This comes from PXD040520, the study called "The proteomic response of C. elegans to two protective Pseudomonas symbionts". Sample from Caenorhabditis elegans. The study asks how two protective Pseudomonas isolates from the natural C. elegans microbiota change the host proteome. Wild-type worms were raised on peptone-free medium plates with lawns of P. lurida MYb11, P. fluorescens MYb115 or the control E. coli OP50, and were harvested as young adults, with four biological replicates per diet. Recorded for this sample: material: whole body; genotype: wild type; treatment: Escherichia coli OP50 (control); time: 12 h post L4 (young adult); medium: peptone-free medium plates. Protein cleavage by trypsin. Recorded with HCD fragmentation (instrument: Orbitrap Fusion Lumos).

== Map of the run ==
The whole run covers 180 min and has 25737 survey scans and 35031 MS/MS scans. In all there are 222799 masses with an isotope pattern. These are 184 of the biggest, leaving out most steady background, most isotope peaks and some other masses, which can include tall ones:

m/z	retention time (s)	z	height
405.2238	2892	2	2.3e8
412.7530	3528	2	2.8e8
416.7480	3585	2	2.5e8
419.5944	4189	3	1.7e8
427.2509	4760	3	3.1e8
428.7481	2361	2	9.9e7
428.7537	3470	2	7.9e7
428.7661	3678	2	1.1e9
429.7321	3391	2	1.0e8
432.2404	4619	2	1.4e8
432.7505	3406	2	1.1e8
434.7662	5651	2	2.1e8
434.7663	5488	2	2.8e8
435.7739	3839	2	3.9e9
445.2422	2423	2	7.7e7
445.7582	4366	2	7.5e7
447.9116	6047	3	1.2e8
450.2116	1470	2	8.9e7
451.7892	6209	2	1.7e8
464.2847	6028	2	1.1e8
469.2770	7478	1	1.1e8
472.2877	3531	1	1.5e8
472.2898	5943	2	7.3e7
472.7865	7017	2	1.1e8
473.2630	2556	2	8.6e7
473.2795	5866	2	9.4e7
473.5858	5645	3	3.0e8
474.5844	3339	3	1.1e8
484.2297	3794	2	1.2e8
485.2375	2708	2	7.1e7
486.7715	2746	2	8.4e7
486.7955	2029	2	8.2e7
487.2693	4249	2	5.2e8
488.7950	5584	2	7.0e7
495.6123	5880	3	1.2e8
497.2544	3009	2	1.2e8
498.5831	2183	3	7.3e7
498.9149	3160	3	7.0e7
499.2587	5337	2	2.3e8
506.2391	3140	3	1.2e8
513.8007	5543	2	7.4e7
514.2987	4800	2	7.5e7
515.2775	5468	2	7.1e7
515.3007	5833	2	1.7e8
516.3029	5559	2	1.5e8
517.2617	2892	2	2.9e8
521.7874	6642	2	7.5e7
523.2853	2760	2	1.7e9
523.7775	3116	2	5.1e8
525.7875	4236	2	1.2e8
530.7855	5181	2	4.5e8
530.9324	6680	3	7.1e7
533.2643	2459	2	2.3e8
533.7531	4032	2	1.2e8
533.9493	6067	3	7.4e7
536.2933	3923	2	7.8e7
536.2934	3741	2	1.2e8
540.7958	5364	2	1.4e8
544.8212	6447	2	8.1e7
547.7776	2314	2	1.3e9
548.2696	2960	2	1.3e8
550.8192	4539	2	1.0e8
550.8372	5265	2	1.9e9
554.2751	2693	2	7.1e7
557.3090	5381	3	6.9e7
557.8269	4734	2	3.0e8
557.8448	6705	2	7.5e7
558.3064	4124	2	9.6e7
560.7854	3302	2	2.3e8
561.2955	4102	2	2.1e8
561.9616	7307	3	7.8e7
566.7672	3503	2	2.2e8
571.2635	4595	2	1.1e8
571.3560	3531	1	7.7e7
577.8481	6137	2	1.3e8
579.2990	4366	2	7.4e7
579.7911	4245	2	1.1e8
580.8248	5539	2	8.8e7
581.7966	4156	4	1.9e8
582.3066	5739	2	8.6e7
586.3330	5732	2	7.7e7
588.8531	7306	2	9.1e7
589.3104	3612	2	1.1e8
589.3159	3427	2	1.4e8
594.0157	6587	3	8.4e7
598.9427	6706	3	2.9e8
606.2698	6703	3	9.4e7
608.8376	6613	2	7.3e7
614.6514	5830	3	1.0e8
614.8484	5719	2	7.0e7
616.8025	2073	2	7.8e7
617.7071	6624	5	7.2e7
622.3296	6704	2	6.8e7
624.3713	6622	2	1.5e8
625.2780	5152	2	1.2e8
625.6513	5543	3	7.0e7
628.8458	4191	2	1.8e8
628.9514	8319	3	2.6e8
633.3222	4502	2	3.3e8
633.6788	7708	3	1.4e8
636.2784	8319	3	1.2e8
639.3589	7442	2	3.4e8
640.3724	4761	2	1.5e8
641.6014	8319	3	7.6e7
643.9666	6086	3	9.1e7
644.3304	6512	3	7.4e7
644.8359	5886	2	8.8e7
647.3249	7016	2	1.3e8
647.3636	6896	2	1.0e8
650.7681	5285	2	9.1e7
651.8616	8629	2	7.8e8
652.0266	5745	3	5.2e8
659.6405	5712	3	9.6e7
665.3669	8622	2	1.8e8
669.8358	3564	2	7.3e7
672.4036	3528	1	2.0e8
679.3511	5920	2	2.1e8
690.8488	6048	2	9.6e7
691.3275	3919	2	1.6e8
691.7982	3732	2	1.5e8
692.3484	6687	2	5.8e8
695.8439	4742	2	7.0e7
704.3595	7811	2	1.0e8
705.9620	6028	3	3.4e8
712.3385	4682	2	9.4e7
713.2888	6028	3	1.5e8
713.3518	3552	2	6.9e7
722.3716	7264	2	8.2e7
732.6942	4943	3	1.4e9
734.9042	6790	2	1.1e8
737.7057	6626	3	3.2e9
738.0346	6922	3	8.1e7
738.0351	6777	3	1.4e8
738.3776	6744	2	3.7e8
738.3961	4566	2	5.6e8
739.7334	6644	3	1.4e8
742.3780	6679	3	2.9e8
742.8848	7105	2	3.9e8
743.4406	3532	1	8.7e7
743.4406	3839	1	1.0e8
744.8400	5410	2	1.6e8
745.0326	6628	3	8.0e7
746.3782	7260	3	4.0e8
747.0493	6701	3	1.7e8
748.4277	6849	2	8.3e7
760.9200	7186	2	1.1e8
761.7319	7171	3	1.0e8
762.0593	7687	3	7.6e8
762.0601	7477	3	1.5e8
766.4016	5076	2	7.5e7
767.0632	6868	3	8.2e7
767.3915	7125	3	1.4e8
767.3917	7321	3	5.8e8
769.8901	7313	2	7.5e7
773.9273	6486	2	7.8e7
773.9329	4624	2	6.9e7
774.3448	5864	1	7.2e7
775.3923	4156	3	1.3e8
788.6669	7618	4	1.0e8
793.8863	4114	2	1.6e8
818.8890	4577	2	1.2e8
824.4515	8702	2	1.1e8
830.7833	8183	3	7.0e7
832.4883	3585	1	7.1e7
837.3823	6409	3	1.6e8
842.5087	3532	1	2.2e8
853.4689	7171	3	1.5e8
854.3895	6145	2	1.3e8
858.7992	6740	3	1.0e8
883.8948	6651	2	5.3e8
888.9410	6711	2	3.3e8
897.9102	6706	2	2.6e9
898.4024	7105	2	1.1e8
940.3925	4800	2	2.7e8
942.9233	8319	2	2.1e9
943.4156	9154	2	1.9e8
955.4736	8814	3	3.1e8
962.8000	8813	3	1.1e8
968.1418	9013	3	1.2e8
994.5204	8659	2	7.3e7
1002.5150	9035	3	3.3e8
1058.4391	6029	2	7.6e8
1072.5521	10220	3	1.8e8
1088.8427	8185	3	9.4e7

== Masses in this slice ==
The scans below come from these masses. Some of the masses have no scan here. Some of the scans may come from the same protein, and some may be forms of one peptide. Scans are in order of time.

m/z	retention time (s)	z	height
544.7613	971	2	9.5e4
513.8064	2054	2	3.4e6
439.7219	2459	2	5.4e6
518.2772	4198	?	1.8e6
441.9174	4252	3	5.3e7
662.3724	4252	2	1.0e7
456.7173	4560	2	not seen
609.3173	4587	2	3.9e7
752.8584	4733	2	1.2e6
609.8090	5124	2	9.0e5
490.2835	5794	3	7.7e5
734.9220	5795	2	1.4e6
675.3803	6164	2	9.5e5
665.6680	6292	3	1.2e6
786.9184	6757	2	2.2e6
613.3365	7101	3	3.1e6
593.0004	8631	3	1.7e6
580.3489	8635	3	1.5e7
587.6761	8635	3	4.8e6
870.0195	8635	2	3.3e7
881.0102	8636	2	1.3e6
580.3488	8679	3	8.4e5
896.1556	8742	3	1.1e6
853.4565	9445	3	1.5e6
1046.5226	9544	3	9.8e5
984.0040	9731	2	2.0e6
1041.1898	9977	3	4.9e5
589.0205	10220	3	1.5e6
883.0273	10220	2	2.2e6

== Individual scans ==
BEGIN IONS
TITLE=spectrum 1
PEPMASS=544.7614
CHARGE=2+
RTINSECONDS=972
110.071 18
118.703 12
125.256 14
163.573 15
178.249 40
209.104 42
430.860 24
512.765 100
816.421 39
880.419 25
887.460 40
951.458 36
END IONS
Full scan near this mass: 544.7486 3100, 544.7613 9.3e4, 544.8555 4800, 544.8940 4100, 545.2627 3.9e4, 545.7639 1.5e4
Leading candidate: HAETM(+15.99)SQIR
Probability correct: 90%
Next best: n/a
Peak identities: y7 = 880.419, y8 = 951.458, b2 = 209.104, y7-CH4SO = 816.421, y8-CH4SO = 887.460, parent-CH4SO++ = 512.765, Imm-H = 110.071

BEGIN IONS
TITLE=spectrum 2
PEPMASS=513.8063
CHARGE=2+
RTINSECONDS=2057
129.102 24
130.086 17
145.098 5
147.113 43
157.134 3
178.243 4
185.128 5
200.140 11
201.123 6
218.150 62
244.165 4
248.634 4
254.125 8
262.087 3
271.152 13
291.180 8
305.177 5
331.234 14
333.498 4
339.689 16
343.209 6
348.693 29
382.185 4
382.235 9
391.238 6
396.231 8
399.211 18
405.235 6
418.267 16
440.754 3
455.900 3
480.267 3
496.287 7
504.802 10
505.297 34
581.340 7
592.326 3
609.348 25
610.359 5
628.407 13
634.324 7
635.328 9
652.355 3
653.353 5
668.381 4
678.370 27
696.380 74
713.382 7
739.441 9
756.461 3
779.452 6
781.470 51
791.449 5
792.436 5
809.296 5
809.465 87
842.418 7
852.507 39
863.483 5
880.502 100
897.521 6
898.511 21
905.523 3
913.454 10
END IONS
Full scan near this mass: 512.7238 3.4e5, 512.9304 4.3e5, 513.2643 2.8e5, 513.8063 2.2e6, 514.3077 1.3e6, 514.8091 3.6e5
Leading candidate: NRQPLSLAK
Probability correct: 99%
Next best: n/a
Peak identities: y1 = 147.113, y2 = 218.150, y3 = 331.234, y4 = 418.267, y6 = 628.407, y7 = 756.461, b2 = 271.152, b3 = 399.211, b4++ = 248.634, b5 = 609.348, b5++ = 305.177, b6 = 696.380, b6++ = 348.693, b7 = 809.465, b7++ = 405.235, b8 = 880.502, b8++ = 440.754, y1-H2O = 129.102, y1-NH3 = 130.086, y2-H2O = 200.140, y2-NH3 = 201.123, y7-NH3 = 739.441, b2-NH3 = 254.125, b3-NH3 = 382.185, b5-NH3 = 592.326, b6-H2O = 678.370, b6-H2O++ = 339.689, b7-H2O = 791.449, b7-NH3 = 792.436, b7-H2O++ = 396.231, b8-NH3 = 863.483, a6 = 668.381, a7 = 781.470, a8 = 852.507, parent-H2O++ = 504.802, parent-NH3++ = 505.297, LA-CO internal = 157.134, LA internal = 185.128

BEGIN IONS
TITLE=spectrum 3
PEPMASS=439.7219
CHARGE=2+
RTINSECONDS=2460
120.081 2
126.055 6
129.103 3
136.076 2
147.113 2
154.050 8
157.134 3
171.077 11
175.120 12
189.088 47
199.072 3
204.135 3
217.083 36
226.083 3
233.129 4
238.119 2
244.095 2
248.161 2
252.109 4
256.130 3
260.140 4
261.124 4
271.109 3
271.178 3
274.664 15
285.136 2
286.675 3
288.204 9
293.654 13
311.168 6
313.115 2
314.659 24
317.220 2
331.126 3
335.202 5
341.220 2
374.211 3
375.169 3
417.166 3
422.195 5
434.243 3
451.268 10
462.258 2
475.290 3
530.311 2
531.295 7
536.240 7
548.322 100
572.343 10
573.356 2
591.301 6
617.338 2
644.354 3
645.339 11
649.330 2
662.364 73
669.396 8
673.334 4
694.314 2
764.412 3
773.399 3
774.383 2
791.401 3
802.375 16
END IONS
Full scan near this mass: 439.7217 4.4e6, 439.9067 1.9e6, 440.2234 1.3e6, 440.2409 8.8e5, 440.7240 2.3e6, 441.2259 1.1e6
Leading candidate: SENPYLR
Probability correct: 99%
Next best: n/a
Peak identities: y1 = 175.120, y2 = 288.204, y3 = 451.268, y4 = 548.322, y4++ = 274.664, y5 = 662.364, y6 = 791.401, b2 = 217.083, b3 = 331.126, y2-NH3 = 271.178, y3-NH3 = 434.243, y4-H2O = 530.311, y4-NH3 = 531.295, y5-NH3 = 645.339, y6-H2O = 773.399, y6-NH3 = 774.383, b2-H2O = 199.072, b3-H2O = 313.115, a2 = 189.088, EN-H2O internal = 226.083, PY-CO internal = 233.129, EN internal = 244.095, PY internal = 261.124, PYL internal = 374.211, NPY internal = 375.169, Imm-Y = 136.076
Probable co-eluting peptide: FHHNIPPSALGK, charge 3, m/z 439.91; its peaks: y1 = 147.113, y2 = 204.135, b2 = 285.136, y3 = 317.220, b3 = 422.195, y5 = 475.290, b4 = 536.240, y6 = 572.343, y7 = 669.396

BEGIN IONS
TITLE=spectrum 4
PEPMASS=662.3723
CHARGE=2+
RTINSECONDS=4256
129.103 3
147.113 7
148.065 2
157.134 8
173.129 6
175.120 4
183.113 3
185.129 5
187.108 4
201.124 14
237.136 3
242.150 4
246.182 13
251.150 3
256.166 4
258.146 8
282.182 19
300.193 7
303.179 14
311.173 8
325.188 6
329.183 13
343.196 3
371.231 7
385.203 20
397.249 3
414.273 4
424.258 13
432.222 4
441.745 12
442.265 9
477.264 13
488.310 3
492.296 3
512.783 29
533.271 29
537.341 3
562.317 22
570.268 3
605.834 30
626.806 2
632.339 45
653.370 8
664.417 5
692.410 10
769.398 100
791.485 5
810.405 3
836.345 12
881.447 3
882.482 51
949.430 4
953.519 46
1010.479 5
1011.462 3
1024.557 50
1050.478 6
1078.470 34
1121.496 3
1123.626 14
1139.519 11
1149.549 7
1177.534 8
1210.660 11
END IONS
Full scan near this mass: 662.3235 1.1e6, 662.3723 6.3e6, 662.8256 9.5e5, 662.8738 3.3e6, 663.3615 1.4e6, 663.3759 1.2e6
Leading candidate: ISVAALHVTEGAR
Probability correct: 99%
Next best: n/a
Peak identities: y1 = 175.120, y3 = 303.179, y4 = 432.222, y5 = 533.271, y6 = 632.339, y7 = 769.398, y7++ = 385.203, y8 = 882.482, y8++ = 441.745, y9 = 953.519, y9++ = 477.264, y10 = 1024.557, y10++ = 512.783, y11 = 1123.626, y11++ = 562.317, y12 = 1210.660, y12++ = 605.834, b2 = 201.124, b3 = 300.193, b4 = 371.231, b5 = 442.265, b7 = 692.410, b8 = 791.485, b2-H2O = 183.113, b3-H2O = 282.182, b5-H2O = 424.258, b6-H2O = 537.341, a2 = 173.129, a5 = 414.273, a7 = 664.417, parent-H2O++ = 653.370, AL-CO internal = 157.134, AL internal = 185.129, SV internal = 187.108, HV internal = 237.136, VAA internal = 242.150, LH internal = 251.150, AAL internal = 256.166, SVA internal = 258.146, SVAA internal = 329.183

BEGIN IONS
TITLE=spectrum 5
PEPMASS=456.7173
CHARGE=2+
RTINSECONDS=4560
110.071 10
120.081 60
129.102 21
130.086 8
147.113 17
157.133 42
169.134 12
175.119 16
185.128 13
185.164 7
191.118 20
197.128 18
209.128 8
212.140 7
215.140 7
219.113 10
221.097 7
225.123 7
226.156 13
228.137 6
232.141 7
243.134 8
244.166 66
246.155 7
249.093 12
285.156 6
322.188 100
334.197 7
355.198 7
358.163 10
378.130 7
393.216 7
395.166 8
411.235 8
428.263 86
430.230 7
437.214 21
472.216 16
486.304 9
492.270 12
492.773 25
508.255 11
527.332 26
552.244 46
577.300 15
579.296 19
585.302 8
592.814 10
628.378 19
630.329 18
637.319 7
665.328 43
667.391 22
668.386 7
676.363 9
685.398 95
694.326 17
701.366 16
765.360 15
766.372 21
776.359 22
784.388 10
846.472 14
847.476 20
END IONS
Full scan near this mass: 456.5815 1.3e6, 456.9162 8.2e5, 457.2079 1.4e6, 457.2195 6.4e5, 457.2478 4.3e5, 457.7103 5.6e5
Leading candidate: FADWM(+15.99)VK
Probability correct: 90%
Next best: n/a
Peak identities: y1 = 147.113, y3 = 393.216, y4 = 579.296, y5 = 694.326, y6 = 765.360, b2 = 219.113, y1-H2O = 129.102, y1-NH3 = 130.086, y5-CH4SO = 630.329, y6-CH4SO = 701.366, a2 = 191.118, Imm-F = 120.081

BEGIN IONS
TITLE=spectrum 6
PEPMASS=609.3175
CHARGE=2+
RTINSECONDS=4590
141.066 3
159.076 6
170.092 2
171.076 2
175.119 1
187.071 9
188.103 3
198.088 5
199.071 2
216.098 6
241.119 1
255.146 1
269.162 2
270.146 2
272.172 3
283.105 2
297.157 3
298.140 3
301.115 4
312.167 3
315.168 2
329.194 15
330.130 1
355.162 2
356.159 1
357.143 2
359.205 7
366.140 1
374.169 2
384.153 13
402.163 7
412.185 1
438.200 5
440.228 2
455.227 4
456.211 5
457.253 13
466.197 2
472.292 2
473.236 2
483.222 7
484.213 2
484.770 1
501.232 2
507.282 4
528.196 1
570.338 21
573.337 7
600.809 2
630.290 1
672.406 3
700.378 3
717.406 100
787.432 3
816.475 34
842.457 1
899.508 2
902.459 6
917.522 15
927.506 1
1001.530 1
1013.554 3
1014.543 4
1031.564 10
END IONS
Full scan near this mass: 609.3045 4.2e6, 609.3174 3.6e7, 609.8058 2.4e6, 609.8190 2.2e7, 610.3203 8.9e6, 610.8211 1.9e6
Leading candidate: GENTVFLQGPR
Probability correct: 99%
Next best: n/a
Peak identities: y1 = 175.119, y2 = 272.172, y3 = 329.194, y4 = 457.253, y5 = 570.338, y6 = 717.406, y6++ = 359.205, y7 = 816.475, y8 = 917.522, y9 = 1031.564, b2 = 187.071, b3 = 301.115, b4 = 402.163, b5 = 501.232, y2-NH3 = 255.146, y3-NH3 = 312.167, y4-NH3 = 440.228, y6-NH3 = 700.378, y8-H2O = 899.508, y9-H2O = 1013.554, y9-NH3 = 1014.543, y9-H2O++ = 507.282, b3-H2O = 283.105, b4-H2O = 384.153, b5-H2O = 483.222, b6-H2O = 630.290, a2 = 159.076, a4 = 374.169, a5 = 473.236, parent-NH3++ = 600.809, NT-CO internal = 188.103, NT-H2O internal = 198.088, NT internal = 216.098, NTV-H2O internal = 297.157, NTV internal = 315.168

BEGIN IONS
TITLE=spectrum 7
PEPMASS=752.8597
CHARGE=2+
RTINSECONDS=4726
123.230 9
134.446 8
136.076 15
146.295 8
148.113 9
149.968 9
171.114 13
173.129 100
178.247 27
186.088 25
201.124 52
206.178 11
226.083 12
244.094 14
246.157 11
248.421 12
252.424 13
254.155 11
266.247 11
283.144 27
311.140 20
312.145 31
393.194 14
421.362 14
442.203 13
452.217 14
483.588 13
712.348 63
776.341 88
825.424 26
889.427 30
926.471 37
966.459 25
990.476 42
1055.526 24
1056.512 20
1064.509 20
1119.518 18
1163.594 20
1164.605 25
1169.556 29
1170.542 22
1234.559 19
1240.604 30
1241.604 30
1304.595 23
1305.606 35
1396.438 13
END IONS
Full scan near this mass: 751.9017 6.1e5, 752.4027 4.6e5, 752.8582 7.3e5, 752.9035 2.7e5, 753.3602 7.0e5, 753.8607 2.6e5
Leading candidate: TVANETLGYYM(+15.99)AR
Probability correct: 99%
Next best: n/a
Peak identities: y2 = 246.157, y3 = 393.194, y6 = 776.341, y7 = 889.427, y8 = 990.476, y9 = 1119.518, y11 = 1304.595, b2 = 201.124, y7-CH4SO = 825.424, y8-CH4SO = 926.471, y9-CH4SO = 1055.526, y10-CH4SO = 1169.556, y11-CH4SO = 1240.604, b3-H2O = 254.155, b7-NH3 = 712.348, a2 = 173.129, VA internal = 171.114, AN internal = 186.088, NE-H2O internal = 226.083, NE internal = 244.094, Imm-Y = 136.076, y11-CH4SO 13C = 1241.604, y11 13C = 1305.606

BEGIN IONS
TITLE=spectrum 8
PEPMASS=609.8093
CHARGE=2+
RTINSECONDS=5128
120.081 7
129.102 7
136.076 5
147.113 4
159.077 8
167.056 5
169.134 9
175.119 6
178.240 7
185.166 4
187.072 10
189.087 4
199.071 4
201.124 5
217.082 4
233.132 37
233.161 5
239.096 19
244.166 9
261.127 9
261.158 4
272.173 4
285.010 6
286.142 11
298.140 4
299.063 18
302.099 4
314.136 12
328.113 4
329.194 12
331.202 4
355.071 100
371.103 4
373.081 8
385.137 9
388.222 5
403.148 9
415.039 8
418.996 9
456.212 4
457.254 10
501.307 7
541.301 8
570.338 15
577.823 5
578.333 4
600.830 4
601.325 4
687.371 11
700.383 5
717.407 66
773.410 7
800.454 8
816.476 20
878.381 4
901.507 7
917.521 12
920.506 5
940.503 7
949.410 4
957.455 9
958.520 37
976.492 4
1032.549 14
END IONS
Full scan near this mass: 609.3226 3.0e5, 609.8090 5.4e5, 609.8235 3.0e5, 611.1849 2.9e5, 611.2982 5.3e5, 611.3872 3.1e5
Against scan 6, the neutral mass is about 0.98 Da heavier. Shared peaks include that scan's y1, y2, y3, y4, y5, y6, y7 and y8. Moved by the same mass: that scan's b3 to 302.099, b4 to 403.148, y9 to 1032.549.
Leading candidate: GEN(+0.98)TVFLQGPR
Probability correct: 99%
Next best: n/a
Peak identities: y1 = 175.119, y2 = 272.173, y3 = 329.194, y4 = 457.254, y5 = 570.338, y6 = 717.407, y7 = 816.476, y8 = 917.521, y9 = 1032.549, b2 = 187.072, b3 = 302.099, b4 = 403.148, y6-NH3 = 700.383, b4-H2O = 385.137, a2 = 159.077, Imm-F = 120.081

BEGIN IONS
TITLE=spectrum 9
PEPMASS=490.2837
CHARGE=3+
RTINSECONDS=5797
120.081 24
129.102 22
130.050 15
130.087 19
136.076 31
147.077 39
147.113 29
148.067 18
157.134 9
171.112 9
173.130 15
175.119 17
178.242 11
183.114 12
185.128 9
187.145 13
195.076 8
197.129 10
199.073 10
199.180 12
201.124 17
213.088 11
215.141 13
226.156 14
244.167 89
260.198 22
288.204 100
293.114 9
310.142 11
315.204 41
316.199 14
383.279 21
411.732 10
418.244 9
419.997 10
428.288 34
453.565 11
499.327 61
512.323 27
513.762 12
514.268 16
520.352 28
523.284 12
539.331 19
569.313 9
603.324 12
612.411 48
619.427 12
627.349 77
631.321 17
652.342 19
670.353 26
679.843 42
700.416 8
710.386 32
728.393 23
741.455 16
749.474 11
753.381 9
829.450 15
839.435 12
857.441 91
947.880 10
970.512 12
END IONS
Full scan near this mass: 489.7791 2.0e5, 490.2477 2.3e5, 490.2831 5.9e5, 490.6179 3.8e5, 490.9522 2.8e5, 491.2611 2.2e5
Leading candidate: RLLEDTEIALAPK
Probability correct: 99%
Next best: n/a
Peak identities: y1 = 147.113, y2 = 244.167, y3 = 315.204, y4 = 428.288, y5 = 499.327, y6 = 612.411, y7 = 741.455, b3 = 383.279, b4 = 512.323, b5 = 627.349, b6 = 728.393, b7 = 857.441, y1-H2O = 129.102, y1-NH3 = 130.087, y2-H2O = 226.156, b6-H2O = 710.386, b7-H2O = 839.435, b10-NH3++ = 569.313, a7 = 829.450, IA-CO internal = 157.134, IA internal = 185.128

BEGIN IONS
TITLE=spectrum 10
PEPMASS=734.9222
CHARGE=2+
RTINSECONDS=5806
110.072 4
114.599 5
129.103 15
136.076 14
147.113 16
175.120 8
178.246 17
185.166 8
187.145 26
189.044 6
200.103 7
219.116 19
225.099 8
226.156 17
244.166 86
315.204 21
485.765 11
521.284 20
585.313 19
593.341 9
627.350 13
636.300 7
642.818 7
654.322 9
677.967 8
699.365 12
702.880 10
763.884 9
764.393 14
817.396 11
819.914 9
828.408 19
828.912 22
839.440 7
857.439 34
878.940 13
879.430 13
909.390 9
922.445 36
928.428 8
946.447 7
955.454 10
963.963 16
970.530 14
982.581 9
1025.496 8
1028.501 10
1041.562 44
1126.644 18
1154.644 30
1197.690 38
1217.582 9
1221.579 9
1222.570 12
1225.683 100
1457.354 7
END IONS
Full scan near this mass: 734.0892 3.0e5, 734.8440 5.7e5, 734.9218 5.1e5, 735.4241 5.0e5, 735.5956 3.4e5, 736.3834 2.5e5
The same neutral mass as scan 9, in a different charge state and at about the same time. Shared peaks include that scan's b5, b7, y1, y2 and y3.
Leading candidate: RLLEDTEIALAPK
Probability correct: 99%
Next best: n/a
Peak identities: y1 = 147.113, y2 = 244.166, y3 = 315.204, b5 = 627.350, b7 = 857.439, b8 = 970.530, b8++ = 485.765, b9 = 1041.562, b9++ = 521.284, b10 = 1154.644, b11 = 1225.683, y1-H2O = 129.103, y2-H2O = 226.156, a10 = 1126.644, a11 = 1197.690

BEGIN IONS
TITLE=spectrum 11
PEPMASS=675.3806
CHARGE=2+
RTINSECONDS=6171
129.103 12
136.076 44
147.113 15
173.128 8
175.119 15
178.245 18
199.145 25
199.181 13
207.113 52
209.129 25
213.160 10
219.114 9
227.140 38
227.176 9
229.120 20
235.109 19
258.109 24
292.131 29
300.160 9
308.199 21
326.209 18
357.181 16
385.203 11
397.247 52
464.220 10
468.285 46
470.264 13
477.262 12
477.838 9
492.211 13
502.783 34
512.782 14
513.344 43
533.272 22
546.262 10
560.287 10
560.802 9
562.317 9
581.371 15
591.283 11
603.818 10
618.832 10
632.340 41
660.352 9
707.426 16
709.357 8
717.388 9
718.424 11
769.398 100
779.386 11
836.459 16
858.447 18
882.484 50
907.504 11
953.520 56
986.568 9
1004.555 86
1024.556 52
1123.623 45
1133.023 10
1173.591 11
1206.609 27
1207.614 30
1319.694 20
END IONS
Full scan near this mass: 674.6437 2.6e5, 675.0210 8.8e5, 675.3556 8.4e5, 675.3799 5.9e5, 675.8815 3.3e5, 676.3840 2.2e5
Against scan 4, this peptide measures about 26.02 Da heavier. Shared peaks include that scan's y7++, y8, y9, y9++, y10, y10++, y11 and y11++. Shifted by that mass: that scan's b2 to 227.140, b3 to 326.209, b4 to 397.247, b5 to 468.285, b7 to 718.424.
Leading candidate: (+26.02)-ISVAALHVTEGAR
Probability correct: 80%
Next best: n/a
Peak identities: y1 = 175.119, y5 = 533.272, y6 = 632.340, y7 = 769.398, y7++ = 385.203, y8 = 882.484, y9 = 953.520, y9++ = 477.262, y10 = 1024.556, y10++ = 512.782, y11 = 1123.623, y11++ = 562.317, b2 = 227.140, b3 = 326.209, b4 = 397.247, b5 = 468.285, b6 = 581.371, b7 = 718.424, b2-H2O = 209.129, b3-H2O = 308.199, a2 = 199.145, EGA internal = 258.109

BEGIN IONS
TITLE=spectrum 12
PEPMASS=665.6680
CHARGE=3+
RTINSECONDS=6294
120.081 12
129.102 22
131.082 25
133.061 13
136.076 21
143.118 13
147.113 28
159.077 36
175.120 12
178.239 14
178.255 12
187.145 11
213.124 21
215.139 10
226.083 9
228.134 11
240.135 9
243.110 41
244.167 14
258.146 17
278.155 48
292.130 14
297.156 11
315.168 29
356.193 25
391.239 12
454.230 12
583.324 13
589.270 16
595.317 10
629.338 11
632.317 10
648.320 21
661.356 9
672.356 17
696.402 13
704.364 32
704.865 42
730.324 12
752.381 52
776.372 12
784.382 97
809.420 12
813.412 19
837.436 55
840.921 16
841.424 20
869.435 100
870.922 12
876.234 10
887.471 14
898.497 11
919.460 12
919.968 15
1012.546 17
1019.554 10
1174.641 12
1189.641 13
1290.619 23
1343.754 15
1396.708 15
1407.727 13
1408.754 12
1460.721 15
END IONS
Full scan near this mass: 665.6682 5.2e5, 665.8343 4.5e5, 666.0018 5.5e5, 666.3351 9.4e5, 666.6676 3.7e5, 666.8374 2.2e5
Leading candidate: SAVGIC(+57.02)SMGVM(+15.99)RPELIMK
Probability correct: 98%
Next best: n/a
Peak identities: y1 = 147.113, y2 = 278.155, y3 = 391.239, y10 = 1189.641, y12 = 1407.727, y12++ = 704.364, y13++ = 784.382, y14++ = 840.921, y15++ = 869.435, b2 = 159.077, b3 = 258.146, b4 = 315.168, y1-H2O = 129.102, y13-CH4SO++ = 752.381, y15-CH4SO++ = 837.436, b3-H2O = 240.135, b4-H2O = 297.156, a2 = 131.082, AVG internal = 228.134, y12++ 13C = 704.865, y14++ 13C = 841.424

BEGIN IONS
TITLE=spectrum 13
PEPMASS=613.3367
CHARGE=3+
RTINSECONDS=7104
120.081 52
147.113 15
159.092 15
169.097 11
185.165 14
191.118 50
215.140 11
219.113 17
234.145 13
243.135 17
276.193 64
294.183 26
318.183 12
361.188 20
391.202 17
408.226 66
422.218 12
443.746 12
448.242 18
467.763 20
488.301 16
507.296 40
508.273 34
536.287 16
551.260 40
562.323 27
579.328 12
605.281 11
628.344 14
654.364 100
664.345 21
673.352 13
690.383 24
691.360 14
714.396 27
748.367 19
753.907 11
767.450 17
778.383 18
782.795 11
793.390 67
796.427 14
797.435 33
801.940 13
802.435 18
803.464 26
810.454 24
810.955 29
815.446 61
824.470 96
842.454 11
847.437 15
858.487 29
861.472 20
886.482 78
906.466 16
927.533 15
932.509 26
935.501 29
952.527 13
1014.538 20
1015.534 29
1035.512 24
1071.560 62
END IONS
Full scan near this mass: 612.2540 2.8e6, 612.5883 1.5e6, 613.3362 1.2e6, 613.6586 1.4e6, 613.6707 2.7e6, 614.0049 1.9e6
Leading candidate: AFLRPETAQGIFVNFK
Probability correct: 99%
Next best: n/a
Peak identities: y1 = 147.113, y2 = 294.183, y3 = 408.226, y4 = 507.296, y5 = 654.364, y6 = 767.450, y7 = 824.470, y8 = 952.527, y13++ = 753.907, y14++ = 810.454, b2 = 219.113, b4 = 488.301, b6 = 714.396, b7 = 815.446, b8 = 886.482, b8++ = 443.746, b9 = 1014.538, b10 = 1071.560, b10++ = 536.287, y3-NH3 = 391.202, y8-NH3 = 935.501, y14-NH3++ = 801.940, b7-H2O = 797.435, a2 = 191.118, a8 = 858.487, GIF internal = 318.183, FVN internal = 361.188, Imm-F = 120.081, y14-NH3++ 13C = 802.435, y14++ 13C = 810.955

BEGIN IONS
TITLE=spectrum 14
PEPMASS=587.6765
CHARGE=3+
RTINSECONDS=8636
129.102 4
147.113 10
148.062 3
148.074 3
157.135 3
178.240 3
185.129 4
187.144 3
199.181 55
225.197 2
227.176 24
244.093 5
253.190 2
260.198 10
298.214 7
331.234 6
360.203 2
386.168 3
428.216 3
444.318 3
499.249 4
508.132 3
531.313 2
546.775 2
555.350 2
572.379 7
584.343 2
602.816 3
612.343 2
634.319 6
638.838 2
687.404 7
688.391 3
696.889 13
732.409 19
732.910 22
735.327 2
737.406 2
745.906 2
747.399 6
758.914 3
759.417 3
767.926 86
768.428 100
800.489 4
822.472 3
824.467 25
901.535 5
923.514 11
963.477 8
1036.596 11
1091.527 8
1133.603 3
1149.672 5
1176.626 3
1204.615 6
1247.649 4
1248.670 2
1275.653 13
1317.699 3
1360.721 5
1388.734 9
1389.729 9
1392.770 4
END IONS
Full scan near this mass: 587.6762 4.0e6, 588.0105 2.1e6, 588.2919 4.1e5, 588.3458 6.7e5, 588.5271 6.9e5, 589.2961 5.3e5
Leading candidate: ILAAGGEIITLDQLALK and a sodium ion in place of a proton (+21.982 Da), position not fixed by the fragments
Probability correct: 90%
Next best: n/a
Peak identities: y1 = 147.113, y2 = 260.198, y3 = 331.234, y4 = 444.318, y5 = 572.379, y7 = 822.472, y8 = 923.514, y9 = 1036.596, y10 = 1149.672, y13 = 1392.770, y13++ = 696.889, y14++ = 732.409, y15++ = 767.926, y16++ = 824.467, b2 = 227.176, b3 = 298.214, b7 = 612.343, b13 = 1317.699, y1-H2O = 129.102, y5-NH3 = 555.350, y15-H2O++ = 758.914, y15-NH3++ = 759.417, a2 = 199.181, a7 = 584.343, LA-CO internal = 157.135, LA internal = 185.129, GGE internal = 244.093, y14++ 13C = 732.910, y15++ 13C = 768.428

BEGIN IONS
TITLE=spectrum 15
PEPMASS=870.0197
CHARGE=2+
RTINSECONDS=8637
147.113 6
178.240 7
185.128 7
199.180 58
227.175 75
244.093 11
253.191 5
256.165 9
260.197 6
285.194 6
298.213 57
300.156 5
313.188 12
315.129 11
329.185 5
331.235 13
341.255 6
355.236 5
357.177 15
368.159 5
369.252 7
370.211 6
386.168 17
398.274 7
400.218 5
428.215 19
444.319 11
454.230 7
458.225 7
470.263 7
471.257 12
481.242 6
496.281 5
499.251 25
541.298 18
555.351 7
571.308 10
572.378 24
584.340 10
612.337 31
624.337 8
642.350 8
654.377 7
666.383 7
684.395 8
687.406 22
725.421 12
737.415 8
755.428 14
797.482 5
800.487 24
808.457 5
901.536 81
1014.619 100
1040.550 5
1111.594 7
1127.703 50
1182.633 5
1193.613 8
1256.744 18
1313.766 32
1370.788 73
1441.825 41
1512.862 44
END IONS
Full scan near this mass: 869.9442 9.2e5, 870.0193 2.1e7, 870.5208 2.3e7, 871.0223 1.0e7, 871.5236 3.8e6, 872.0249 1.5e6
Relative to scan 14, the neutral mass is about 21.98 Da lighter. The peaks in common include scan 14's b2, b3, b7, y1, y2, y3, y4 and y5. Shifted by that mass: that scan's y7 to 800.487, y8 to 901.536, y9 to 1014.619, y10 to 1127.703, y13 to 1370.788.
Leading candidate: ILAAGGEIITLDQLALK
Probability correct: 99%
Next best: n/a
Peak identities: y1 = 147.113, y2 = 260.197, y3 = 331.235, y4 = 444.319, y5 = 572.378, y6 = 687.406, y7 = 800.487, y8 = 901.536, y9 = 1014.619, y10 = 1127.703, y11 = 1256.744, y12 = 1313.766, y13 = 1370.788, y14 = 1441.825, y15 = 1512.862, b2 = 227.175, b3 = 298.213, b4 = 369.252, b7 = 612.337, b8 = 725.421, y5-NH3 = 555.351, a2 = 199.180, a4 = 341.255, a7 = 584.340, LA internal = 185.128, DQ internal = 244.093, LAA internal = 256.165, GEI internal = 300.156, QLA internal = 313.188, AGGE internal = 315.129, LDQ internal = 357.177, DQLA internal = 428.215, TLDQ internal = 458.225, LDQL internal = 470.263

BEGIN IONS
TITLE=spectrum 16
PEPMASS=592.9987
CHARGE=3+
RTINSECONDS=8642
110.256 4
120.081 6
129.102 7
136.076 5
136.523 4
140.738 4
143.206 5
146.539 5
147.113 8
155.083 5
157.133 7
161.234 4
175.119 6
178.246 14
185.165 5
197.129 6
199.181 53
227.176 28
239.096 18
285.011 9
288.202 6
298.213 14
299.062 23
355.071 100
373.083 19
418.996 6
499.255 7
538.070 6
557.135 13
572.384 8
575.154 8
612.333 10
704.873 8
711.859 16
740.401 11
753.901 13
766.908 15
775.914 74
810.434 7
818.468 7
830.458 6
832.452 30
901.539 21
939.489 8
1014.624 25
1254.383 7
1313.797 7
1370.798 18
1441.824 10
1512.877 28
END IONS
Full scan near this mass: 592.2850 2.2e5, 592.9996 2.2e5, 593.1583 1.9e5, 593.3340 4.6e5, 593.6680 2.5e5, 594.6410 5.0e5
Compared with scan 15, the neutral mass is about 37.95 Da heavier. Shared peaks include scan 15's b2, b3, y1, y5, y8 and y9.
Leading candidate: ILAAGGEIITLDQLALK plus a calcium ion in place of two protons (+37.947 Da), site not determined
Probability correct: 90%
Next best: n/a
Peak identities: y1 = 147.113, y5 = 572.384, y8 = 901.539, y9 = 1014.624, y13++ = 704.873, y14++ = 740.401, y15++ = 775.914, y16++ = 832.452, b2 = 227.176, b3 = 298.213, y1-H2O = 129.102, y15-H2O++ = 766.908, a2 = 199.181

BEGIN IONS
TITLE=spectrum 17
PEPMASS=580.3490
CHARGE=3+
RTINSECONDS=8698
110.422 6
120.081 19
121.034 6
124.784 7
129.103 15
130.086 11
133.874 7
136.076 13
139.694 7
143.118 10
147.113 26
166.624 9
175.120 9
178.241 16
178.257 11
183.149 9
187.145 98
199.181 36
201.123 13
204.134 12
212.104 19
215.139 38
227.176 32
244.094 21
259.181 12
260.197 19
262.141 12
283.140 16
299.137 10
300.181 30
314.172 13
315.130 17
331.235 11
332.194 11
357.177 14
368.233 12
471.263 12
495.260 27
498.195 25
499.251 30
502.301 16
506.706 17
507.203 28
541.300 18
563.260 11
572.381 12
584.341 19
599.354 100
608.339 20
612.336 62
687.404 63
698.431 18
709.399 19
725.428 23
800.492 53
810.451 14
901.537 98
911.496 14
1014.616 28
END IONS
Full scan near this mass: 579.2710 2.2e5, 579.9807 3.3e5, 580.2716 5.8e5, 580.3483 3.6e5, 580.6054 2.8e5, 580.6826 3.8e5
The same neutral mass as scan 15, in a different charge state. Shared peaks include scan 15's y1, y2, y3, y5, y6, y7, y8 and y9.
Leading candidate: ILAAGGEIITLDQLALK
Probability correct: 99%
Next best: n/a
Peak identities: y1 = 147.113, y2 = 260.197, y3 = 331.235, y5 = 572.381, y6 = 687.404, y7 = 800.492, y8 = 901.537, y9 = 1014.616, b2 = 227.176, b7 = 612.336, b8 = 725.428, y1-H2O = 129.103, y1-NH3 = 130.086, a2 = 199.181, a7 = 584.341, GGE internal = 244.094, AGGE internal = 315.130, LDQ internal = 357.177

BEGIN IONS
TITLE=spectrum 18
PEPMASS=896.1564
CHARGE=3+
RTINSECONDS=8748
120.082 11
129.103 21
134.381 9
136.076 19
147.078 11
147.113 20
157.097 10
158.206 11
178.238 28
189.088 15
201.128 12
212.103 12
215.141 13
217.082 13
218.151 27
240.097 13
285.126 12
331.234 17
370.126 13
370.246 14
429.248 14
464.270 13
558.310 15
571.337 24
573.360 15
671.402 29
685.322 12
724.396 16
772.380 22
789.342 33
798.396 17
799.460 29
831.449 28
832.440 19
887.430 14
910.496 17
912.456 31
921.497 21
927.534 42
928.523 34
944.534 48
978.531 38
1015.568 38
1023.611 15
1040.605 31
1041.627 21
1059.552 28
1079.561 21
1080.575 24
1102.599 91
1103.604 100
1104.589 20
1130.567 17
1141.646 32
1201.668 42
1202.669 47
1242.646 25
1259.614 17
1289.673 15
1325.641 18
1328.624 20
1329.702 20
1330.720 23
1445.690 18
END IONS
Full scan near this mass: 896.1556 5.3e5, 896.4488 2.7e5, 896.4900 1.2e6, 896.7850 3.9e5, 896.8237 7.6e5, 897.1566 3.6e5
Leading candidate: KIQTSLQQLTSEQVSALEEELLAK
Probability correct: 99%
Next best: n/a
Peak identities: y1 = 147.113, y2 = 218.151, y3 = 331.234, y5 = 573.360, y7 = 831.449, y8 = 944.534, y9 = 1015.568, y10 = 1102.599, y11 = 1201.668, y12 = 1329.702, b3 = 370.246, b6 = 671.402, b7 = 799.460, b8 = 927.534, b8++ = 464.270, b9 = 1040.605, b10 = 1141.646, b10++ = 571.337, b17++ = 928.523, y1-H2O = 129.103, b8-NH3 = 910.496, TS internal = 189.088, LT internal = 215.141, SE internal = 217.082, y10 13C = 1103.604, y11 13C = 1202.669
Probable co-eluting peptide: ERLPWTEFAESVYTGPTTQFLSK, charge 3, m/z 896.45; its peaks: b7 = 912.456, y9 = 978.531, b9 = 1130.567, b10 = 1259.614

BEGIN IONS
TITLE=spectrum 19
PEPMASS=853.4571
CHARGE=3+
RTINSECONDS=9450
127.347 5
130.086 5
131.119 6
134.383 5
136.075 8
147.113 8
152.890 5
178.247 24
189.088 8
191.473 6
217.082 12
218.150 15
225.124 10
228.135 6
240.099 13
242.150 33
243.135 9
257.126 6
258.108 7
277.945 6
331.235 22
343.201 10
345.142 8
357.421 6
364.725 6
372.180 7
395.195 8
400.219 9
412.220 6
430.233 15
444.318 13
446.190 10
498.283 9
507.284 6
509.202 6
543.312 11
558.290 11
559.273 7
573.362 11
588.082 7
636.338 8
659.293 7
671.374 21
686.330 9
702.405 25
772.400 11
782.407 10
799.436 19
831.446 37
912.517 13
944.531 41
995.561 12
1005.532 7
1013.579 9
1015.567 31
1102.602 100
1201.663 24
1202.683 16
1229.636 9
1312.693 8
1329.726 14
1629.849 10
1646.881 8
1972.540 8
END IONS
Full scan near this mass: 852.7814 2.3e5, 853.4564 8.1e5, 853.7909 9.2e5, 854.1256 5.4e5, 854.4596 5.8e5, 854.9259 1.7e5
Against scan 18, this peptide measures about 128.10 Da lighter. The peaks in common include scan 18's y3, y5, y7, y8, y9, y10, y11 and y12. Shifted by that mass: that scan's b3 to 242.150 (b2 here), b6 to 543.312 (b5 here), b7 to 671.374 (b6 here), b8 to 799.436 (b7 here), b9 to 912.517 (b8 here).
Leading candidate: IQTSLQQLTSEQVSALEEELLAK
Probability correct: 99%
Next best: n/a
Peak identities: y1 = 147.113, y2 = 218.150, y3 = 331.235, y4 = 444.318, y5 = 573.362, y6 = 702.405, y7 = 831.446, y8 = 944.531, y9 = 1015.567, y10 = 1102.602, y11 = 1201.663, y12 = 1329.726, b2 = 242.150, b3 = 343.201, b4 = 430.233, b5 = 543.312, b6 = 671.374, b7 = 799.436, b8 = 912.517, b9 = 1013.579, b11 = 1229.636, y1-NH3 = 130.086, y12-NH3 = 1312.693, b2-NH3 = 225.124, b4-H2O = 412.220, b7-NH3 = 782.407, b9-H2O = 995.561, TS internal = 189.088, SE internal = 217.082, QV internal = 228.135, EQ-H2O internal = 240.099, LE internal = 243.135, QQ internal = 257.126, EQ internal = 258.108, SEQ internal = 345.142, LEE internal = 372.180, TSEQ internal = 446.190

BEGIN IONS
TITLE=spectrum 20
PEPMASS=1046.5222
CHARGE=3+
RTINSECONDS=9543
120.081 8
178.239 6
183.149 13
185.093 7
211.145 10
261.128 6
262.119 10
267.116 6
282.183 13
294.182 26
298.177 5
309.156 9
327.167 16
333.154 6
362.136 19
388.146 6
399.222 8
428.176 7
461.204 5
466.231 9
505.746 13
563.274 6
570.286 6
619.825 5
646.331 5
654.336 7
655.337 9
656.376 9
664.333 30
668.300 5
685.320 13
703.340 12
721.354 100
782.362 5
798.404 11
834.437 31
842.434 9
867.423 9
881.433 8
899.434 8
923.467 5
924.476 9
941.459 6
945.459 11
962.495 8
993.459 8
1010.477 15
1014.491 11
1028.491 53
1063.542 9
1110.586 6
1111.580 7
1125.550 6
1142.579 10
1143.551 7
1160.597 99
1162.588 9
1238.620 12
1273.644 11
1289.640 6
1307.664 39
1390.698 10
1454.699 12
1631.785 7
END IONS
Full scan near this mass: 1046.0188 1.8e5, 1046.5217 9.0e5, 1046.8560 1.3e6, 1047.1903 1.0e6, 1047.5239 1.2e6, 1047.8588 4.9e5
Leading candidate: SPITGNDLTEPIAFNLM(+15.99)FPTQIGPTGDFK
Probability correct: 99%
Next best: n/a
Peak identities: y2 = 294.182, y4 = 466.231, y6 = 664.333, y7 = 721.354, y8 = 834.437, y9 = 962.495, y10 = 1063.542, y11 = 1160.597, y12 = 1307.664, y12++ = 654.336, y13 = 1454.699, b2 = 185.093, b3 = 298.177, b4 = 399.222, b6 = 570.286, b7 = 685.320, b8 = 798.404, b10 = 1028.491, b11 = 1125.550, b12 = 1238.620, y7-H2O = 703.340, y11-H2O = 1142.579, y13-CH4SO = 1390.698, y17-H2O++ = 941.459, b9-H2O = 881.433, b10-H2O = 1010.477, PI-CO internal = 183.149, PI internal = 211.145, LM(+15.99) internal = 261.128, FN internal = 262.119, PIA internal = 282.183, PTQ-H2O internal = 309.156, PTQ internal = 327.167, AFN internal = 333.154, TGND internal = 388.146, PIAFNL internal = 656.376, Imm-F = 120.081

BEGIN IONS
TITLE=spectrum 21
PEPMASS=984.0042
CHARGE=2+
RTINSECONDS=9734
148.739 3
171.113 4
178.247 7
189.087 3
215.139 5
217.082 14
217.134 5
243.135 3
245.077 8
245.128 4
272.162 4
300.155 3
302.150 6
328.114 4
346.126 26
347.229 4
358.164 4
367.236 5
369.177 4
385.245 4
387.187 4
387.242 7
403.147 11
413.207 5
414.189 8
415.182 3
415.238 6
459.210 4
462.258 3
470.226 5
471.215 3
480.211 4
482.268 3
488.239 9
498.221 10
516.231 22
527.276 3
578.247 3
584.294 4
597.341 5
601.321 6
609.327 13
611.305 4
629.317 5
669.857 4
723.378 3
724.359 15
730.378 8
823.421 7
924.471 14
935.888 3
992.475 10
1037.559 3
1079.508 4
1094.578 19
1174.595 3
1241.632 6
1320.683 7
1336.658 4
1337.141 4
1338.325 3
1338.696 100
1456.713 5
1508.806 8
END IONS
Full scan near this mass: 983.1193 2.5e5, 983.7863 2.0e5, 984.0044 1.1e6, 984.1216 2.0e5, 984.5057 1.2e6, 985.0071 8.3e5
Leading candidate: TDEIGIPFGITVDFDSLK
Probability correct: 99%
Next best: n/a
Peak identities: y3 = 347.229, y4 = 462.258, y5 = 609.327, y6 = 724.359, y7 = 823.421, y8 = 924.471, y9 = 1037.559, y10 = 1094.578, y12 = 1338.696, y12++ = 669.857, y14 = 1508.806, b2 = 217.082, b3 = 346.126, b4 = 459.210, b5 = 516.231, b6 = 629.317, y12-H2O = 1320.683, b3-H2O = 328.114, b5-H2O = 498.221, b6-H2O = 611.305, a2 = 189.087, a5 = 488.239, a6 = 601.321, IG internal = 171.113, IT internal = 215.139, PF-CO internal = 217.134, EI internal = 243.135, DE internal = 245.077, PF internal = 245.128, GIT internal = 272.162, EIG internal = 300.155, PFG internal = 302.150, DEI internal = 358.164, DEIG internal = 415.182, GIPF internal = 415.238

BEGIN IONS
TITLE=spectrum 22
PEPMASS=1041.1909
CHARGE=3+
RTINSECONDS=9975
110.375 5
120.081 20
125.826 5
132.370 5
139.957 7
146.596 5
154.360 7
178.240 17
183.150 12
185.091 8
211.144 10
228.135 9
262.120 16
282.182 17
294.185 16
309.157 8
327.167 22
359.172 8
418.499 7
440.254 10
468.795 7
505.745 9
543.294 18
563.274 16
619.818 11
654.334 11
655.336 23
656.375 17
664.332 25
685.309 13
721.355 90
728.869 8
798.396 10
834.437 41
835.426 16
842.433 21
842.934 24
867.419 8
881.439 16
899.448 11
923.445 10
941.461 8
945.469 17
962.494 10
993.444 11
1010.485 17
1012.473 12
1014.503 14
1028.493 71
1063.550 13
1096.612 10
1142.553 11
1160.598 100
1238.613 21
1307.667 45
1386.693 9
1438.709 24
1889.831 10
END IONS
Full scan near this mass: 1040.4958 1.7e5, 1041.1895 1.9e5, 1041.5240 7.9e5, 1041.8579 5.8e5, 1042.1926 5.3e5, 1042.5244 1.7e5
Against scan 20, the neutral mass is about 15.99 Da lighter. Recurring here: that scan's y6, y7, y8, y9, y10, y11, y12 and y12++. Shifted by that mass: scan 20's y13 to 1438.709.
Leading candidate: SPITGNDLTEPIAFNLMFPTQIGPTGDFK
Probability correct: 98%
Next best: n/a
Peak identities: y2 = 294.185, y6 = 664.332, y7 = 721.355, y8 = 834.437, y9 = 962.494, y10 = 1063.550, y11 = 1160.598, y12 = 1307.667, y12++ = 654.334, y13 = 1438.709, b2 = 185.091, b7 = 685.309, b8 = 798.396, b9 = 899.448, b10 = 1028.493, b12 = 1238.613, y9-NH3 = 945.469, b9-H2O = 881.439, b10-H2O = 1010.485, PI-CO internal = 183.150, PI internal = 211.144, NL internal = 228.135, FN internal = 262.120, PIA internal = 282.182, PTQ-H2O internal = 309.157, PTQ internal = 327.167, PTQI internal = 440.254, PIAFN internal = 543.294, PIAFNL internal = 656.375, Imm-F = 120.081

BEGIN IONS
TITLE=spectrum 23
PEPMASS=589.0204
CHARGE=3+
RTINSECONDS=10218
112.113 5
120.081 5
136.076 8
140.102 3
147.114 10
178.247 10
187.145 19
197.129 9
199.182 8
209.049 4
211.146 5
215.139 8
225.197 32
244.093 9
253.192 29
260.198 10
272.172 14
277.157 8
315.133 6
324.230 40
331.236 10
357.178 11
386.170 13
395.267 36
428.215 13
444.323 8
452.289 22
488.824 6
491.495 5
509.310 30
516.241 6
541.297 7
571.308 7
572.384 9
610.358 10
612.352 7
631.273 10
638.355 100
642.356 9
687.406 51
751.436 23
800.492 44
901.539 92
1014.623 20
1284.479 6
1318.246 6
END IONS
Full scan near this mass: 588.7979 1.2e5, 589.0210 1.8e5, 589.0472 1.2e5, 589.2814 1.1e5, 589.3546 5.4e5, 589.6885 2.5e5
Against scan 17, the neutral mass is about 26.01 Da heavier. Recurring here: that scan's y1, y2, y3, y5, y6, y7, y8 and y9. Shifted by that mass: scan 17's b2 to 253.192, b7 to 638.355, b8 to 751.436.
Leading candidate: (+26.02)-ILAAGGEIITLDQLALK
Probability correct: 90%
Next best: n/a
Peak identities: y1 = 147.114, y2 = 260.198, y3 = 331.236, y4 = 444.323, y5 = 572.384, y6 = 687.406, y7 = 800.492, y8 = 901.539, y9 = 1014.623, b2 = 253.192, b3 = 324.230, b4 = 395.267, b5 = 452.289, b6 = 509.310, b7 = 638.355, b8 = 751.436, a1 = 112.113, a2 = 225.197, a7 = 610.358, IT-CO internal = 187.145, IT-H2O internal = 197.129, IT internal = 215.139, DQ internal = 244.093, AGGE internal = 315.133, LDQ internal = 357.178, DQLA internal = 428.215

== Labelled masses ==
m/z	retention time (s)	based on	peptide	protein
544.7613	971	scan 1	HAETM(+15.99)SQIR	gars-1
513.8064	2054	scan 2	NRQPLSLAK	rpl-18
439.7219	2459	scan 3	SENPYLR	rpl-18
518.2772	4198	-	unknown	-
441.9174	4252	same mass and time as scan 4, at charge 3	ISVAALHVTEGAR	rpl-18
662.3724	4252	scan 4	ISVAALHVTEGAR	rpl-18
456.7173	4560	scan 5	FADWM(+15.99)VK	gars-1
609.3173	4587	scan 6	GENTVFLQGPR	rpl-18
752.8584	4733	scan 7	TVANETLGYYM(+15.99)AR	gars-1
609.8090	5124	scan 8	GEN(+0.98)TVFLQGPR	rpl-18
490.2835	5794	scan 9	RLLEDTEIALAPK	gars-1
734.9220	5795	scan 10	RLLEDTEIALAPK	gars-1
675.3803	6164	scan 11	(+26.02)-ISVAALHVTEGAR (uncertain)	rpl-18, if the peptide is right
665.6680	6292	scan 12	SAVGIC(+57.02)SMGVM(+15.99)RPELIMK	vha-2
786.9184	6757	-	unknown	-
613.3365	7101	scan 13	AFLRPETAQGIFVNFK	gars-1
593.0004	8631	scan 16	ILAAGGEIITLDQLALK + a calcium ion in place of two protons (+37.947 Da) (site open)	rpl-18
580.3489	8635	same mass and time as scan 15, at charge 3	ILAAGGEIITLDQLALK	rpl-18
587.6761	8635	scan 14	ILAAGGEIITLDQLALK with a sodium ion in place of a proton (+21.982 Da) (unlocalised)	rpl-18
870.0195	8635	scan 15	ILAAGGEIITLDQLALK	rpl-18
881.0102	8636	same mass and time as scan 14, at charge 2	ILAAGGEIITLDQLALK with a sodium ion in place of a proton (+21.982 Da) (unlocalised)	rpl-18
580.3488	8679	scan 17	ILAAGGEIITLDQLALK	rpl-18
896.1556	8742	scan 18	KIQTSLQQLTSEQVSALEEELLAK	gars-1
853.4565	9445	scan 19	IQTSLQQLTSEQVSALEEELLAK	gars-1
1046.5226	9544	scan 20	SPITGNDLTEPIAFNLM(+15.99)FPTQIGPTGDFK	gars-1
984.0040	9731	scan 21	TDEIGIPFGITVDFDSLK	gars-1
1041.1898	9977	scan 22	SPITGNDLTEPIAFNLMFPTQIGPTGDFK	gars-1
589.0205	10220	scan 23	(+26.02)-ILAAGGEIITLDQLALK	rpl-18
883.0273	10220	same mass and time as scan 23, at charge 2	(+26.02)-ILAAGGEIITLDQLALK	rpl-18

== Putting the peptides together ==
- Scans 1, 5, 7, 9, 10, 13, 18, 19, 20, 21 and 22: 9 peptides of Glycine--tRNA ligase (gars-1, Q10039). These scans cover residues 113-125, 208-214, 275-319, 410-422, 524-547, 671-688 and 698-706 of its 742 residues.
- Scans 2, 3, 4, 6, 8, 14, 15, 16, 17 and 23: 5 peptides of Large ribosomal subunit protein eL18 (rpl-18, O45946). These scans cover residues 20-26, 57-65, 98-110, 113-129 and 133-143 of its 188 residues. Scan 11 may belong here too.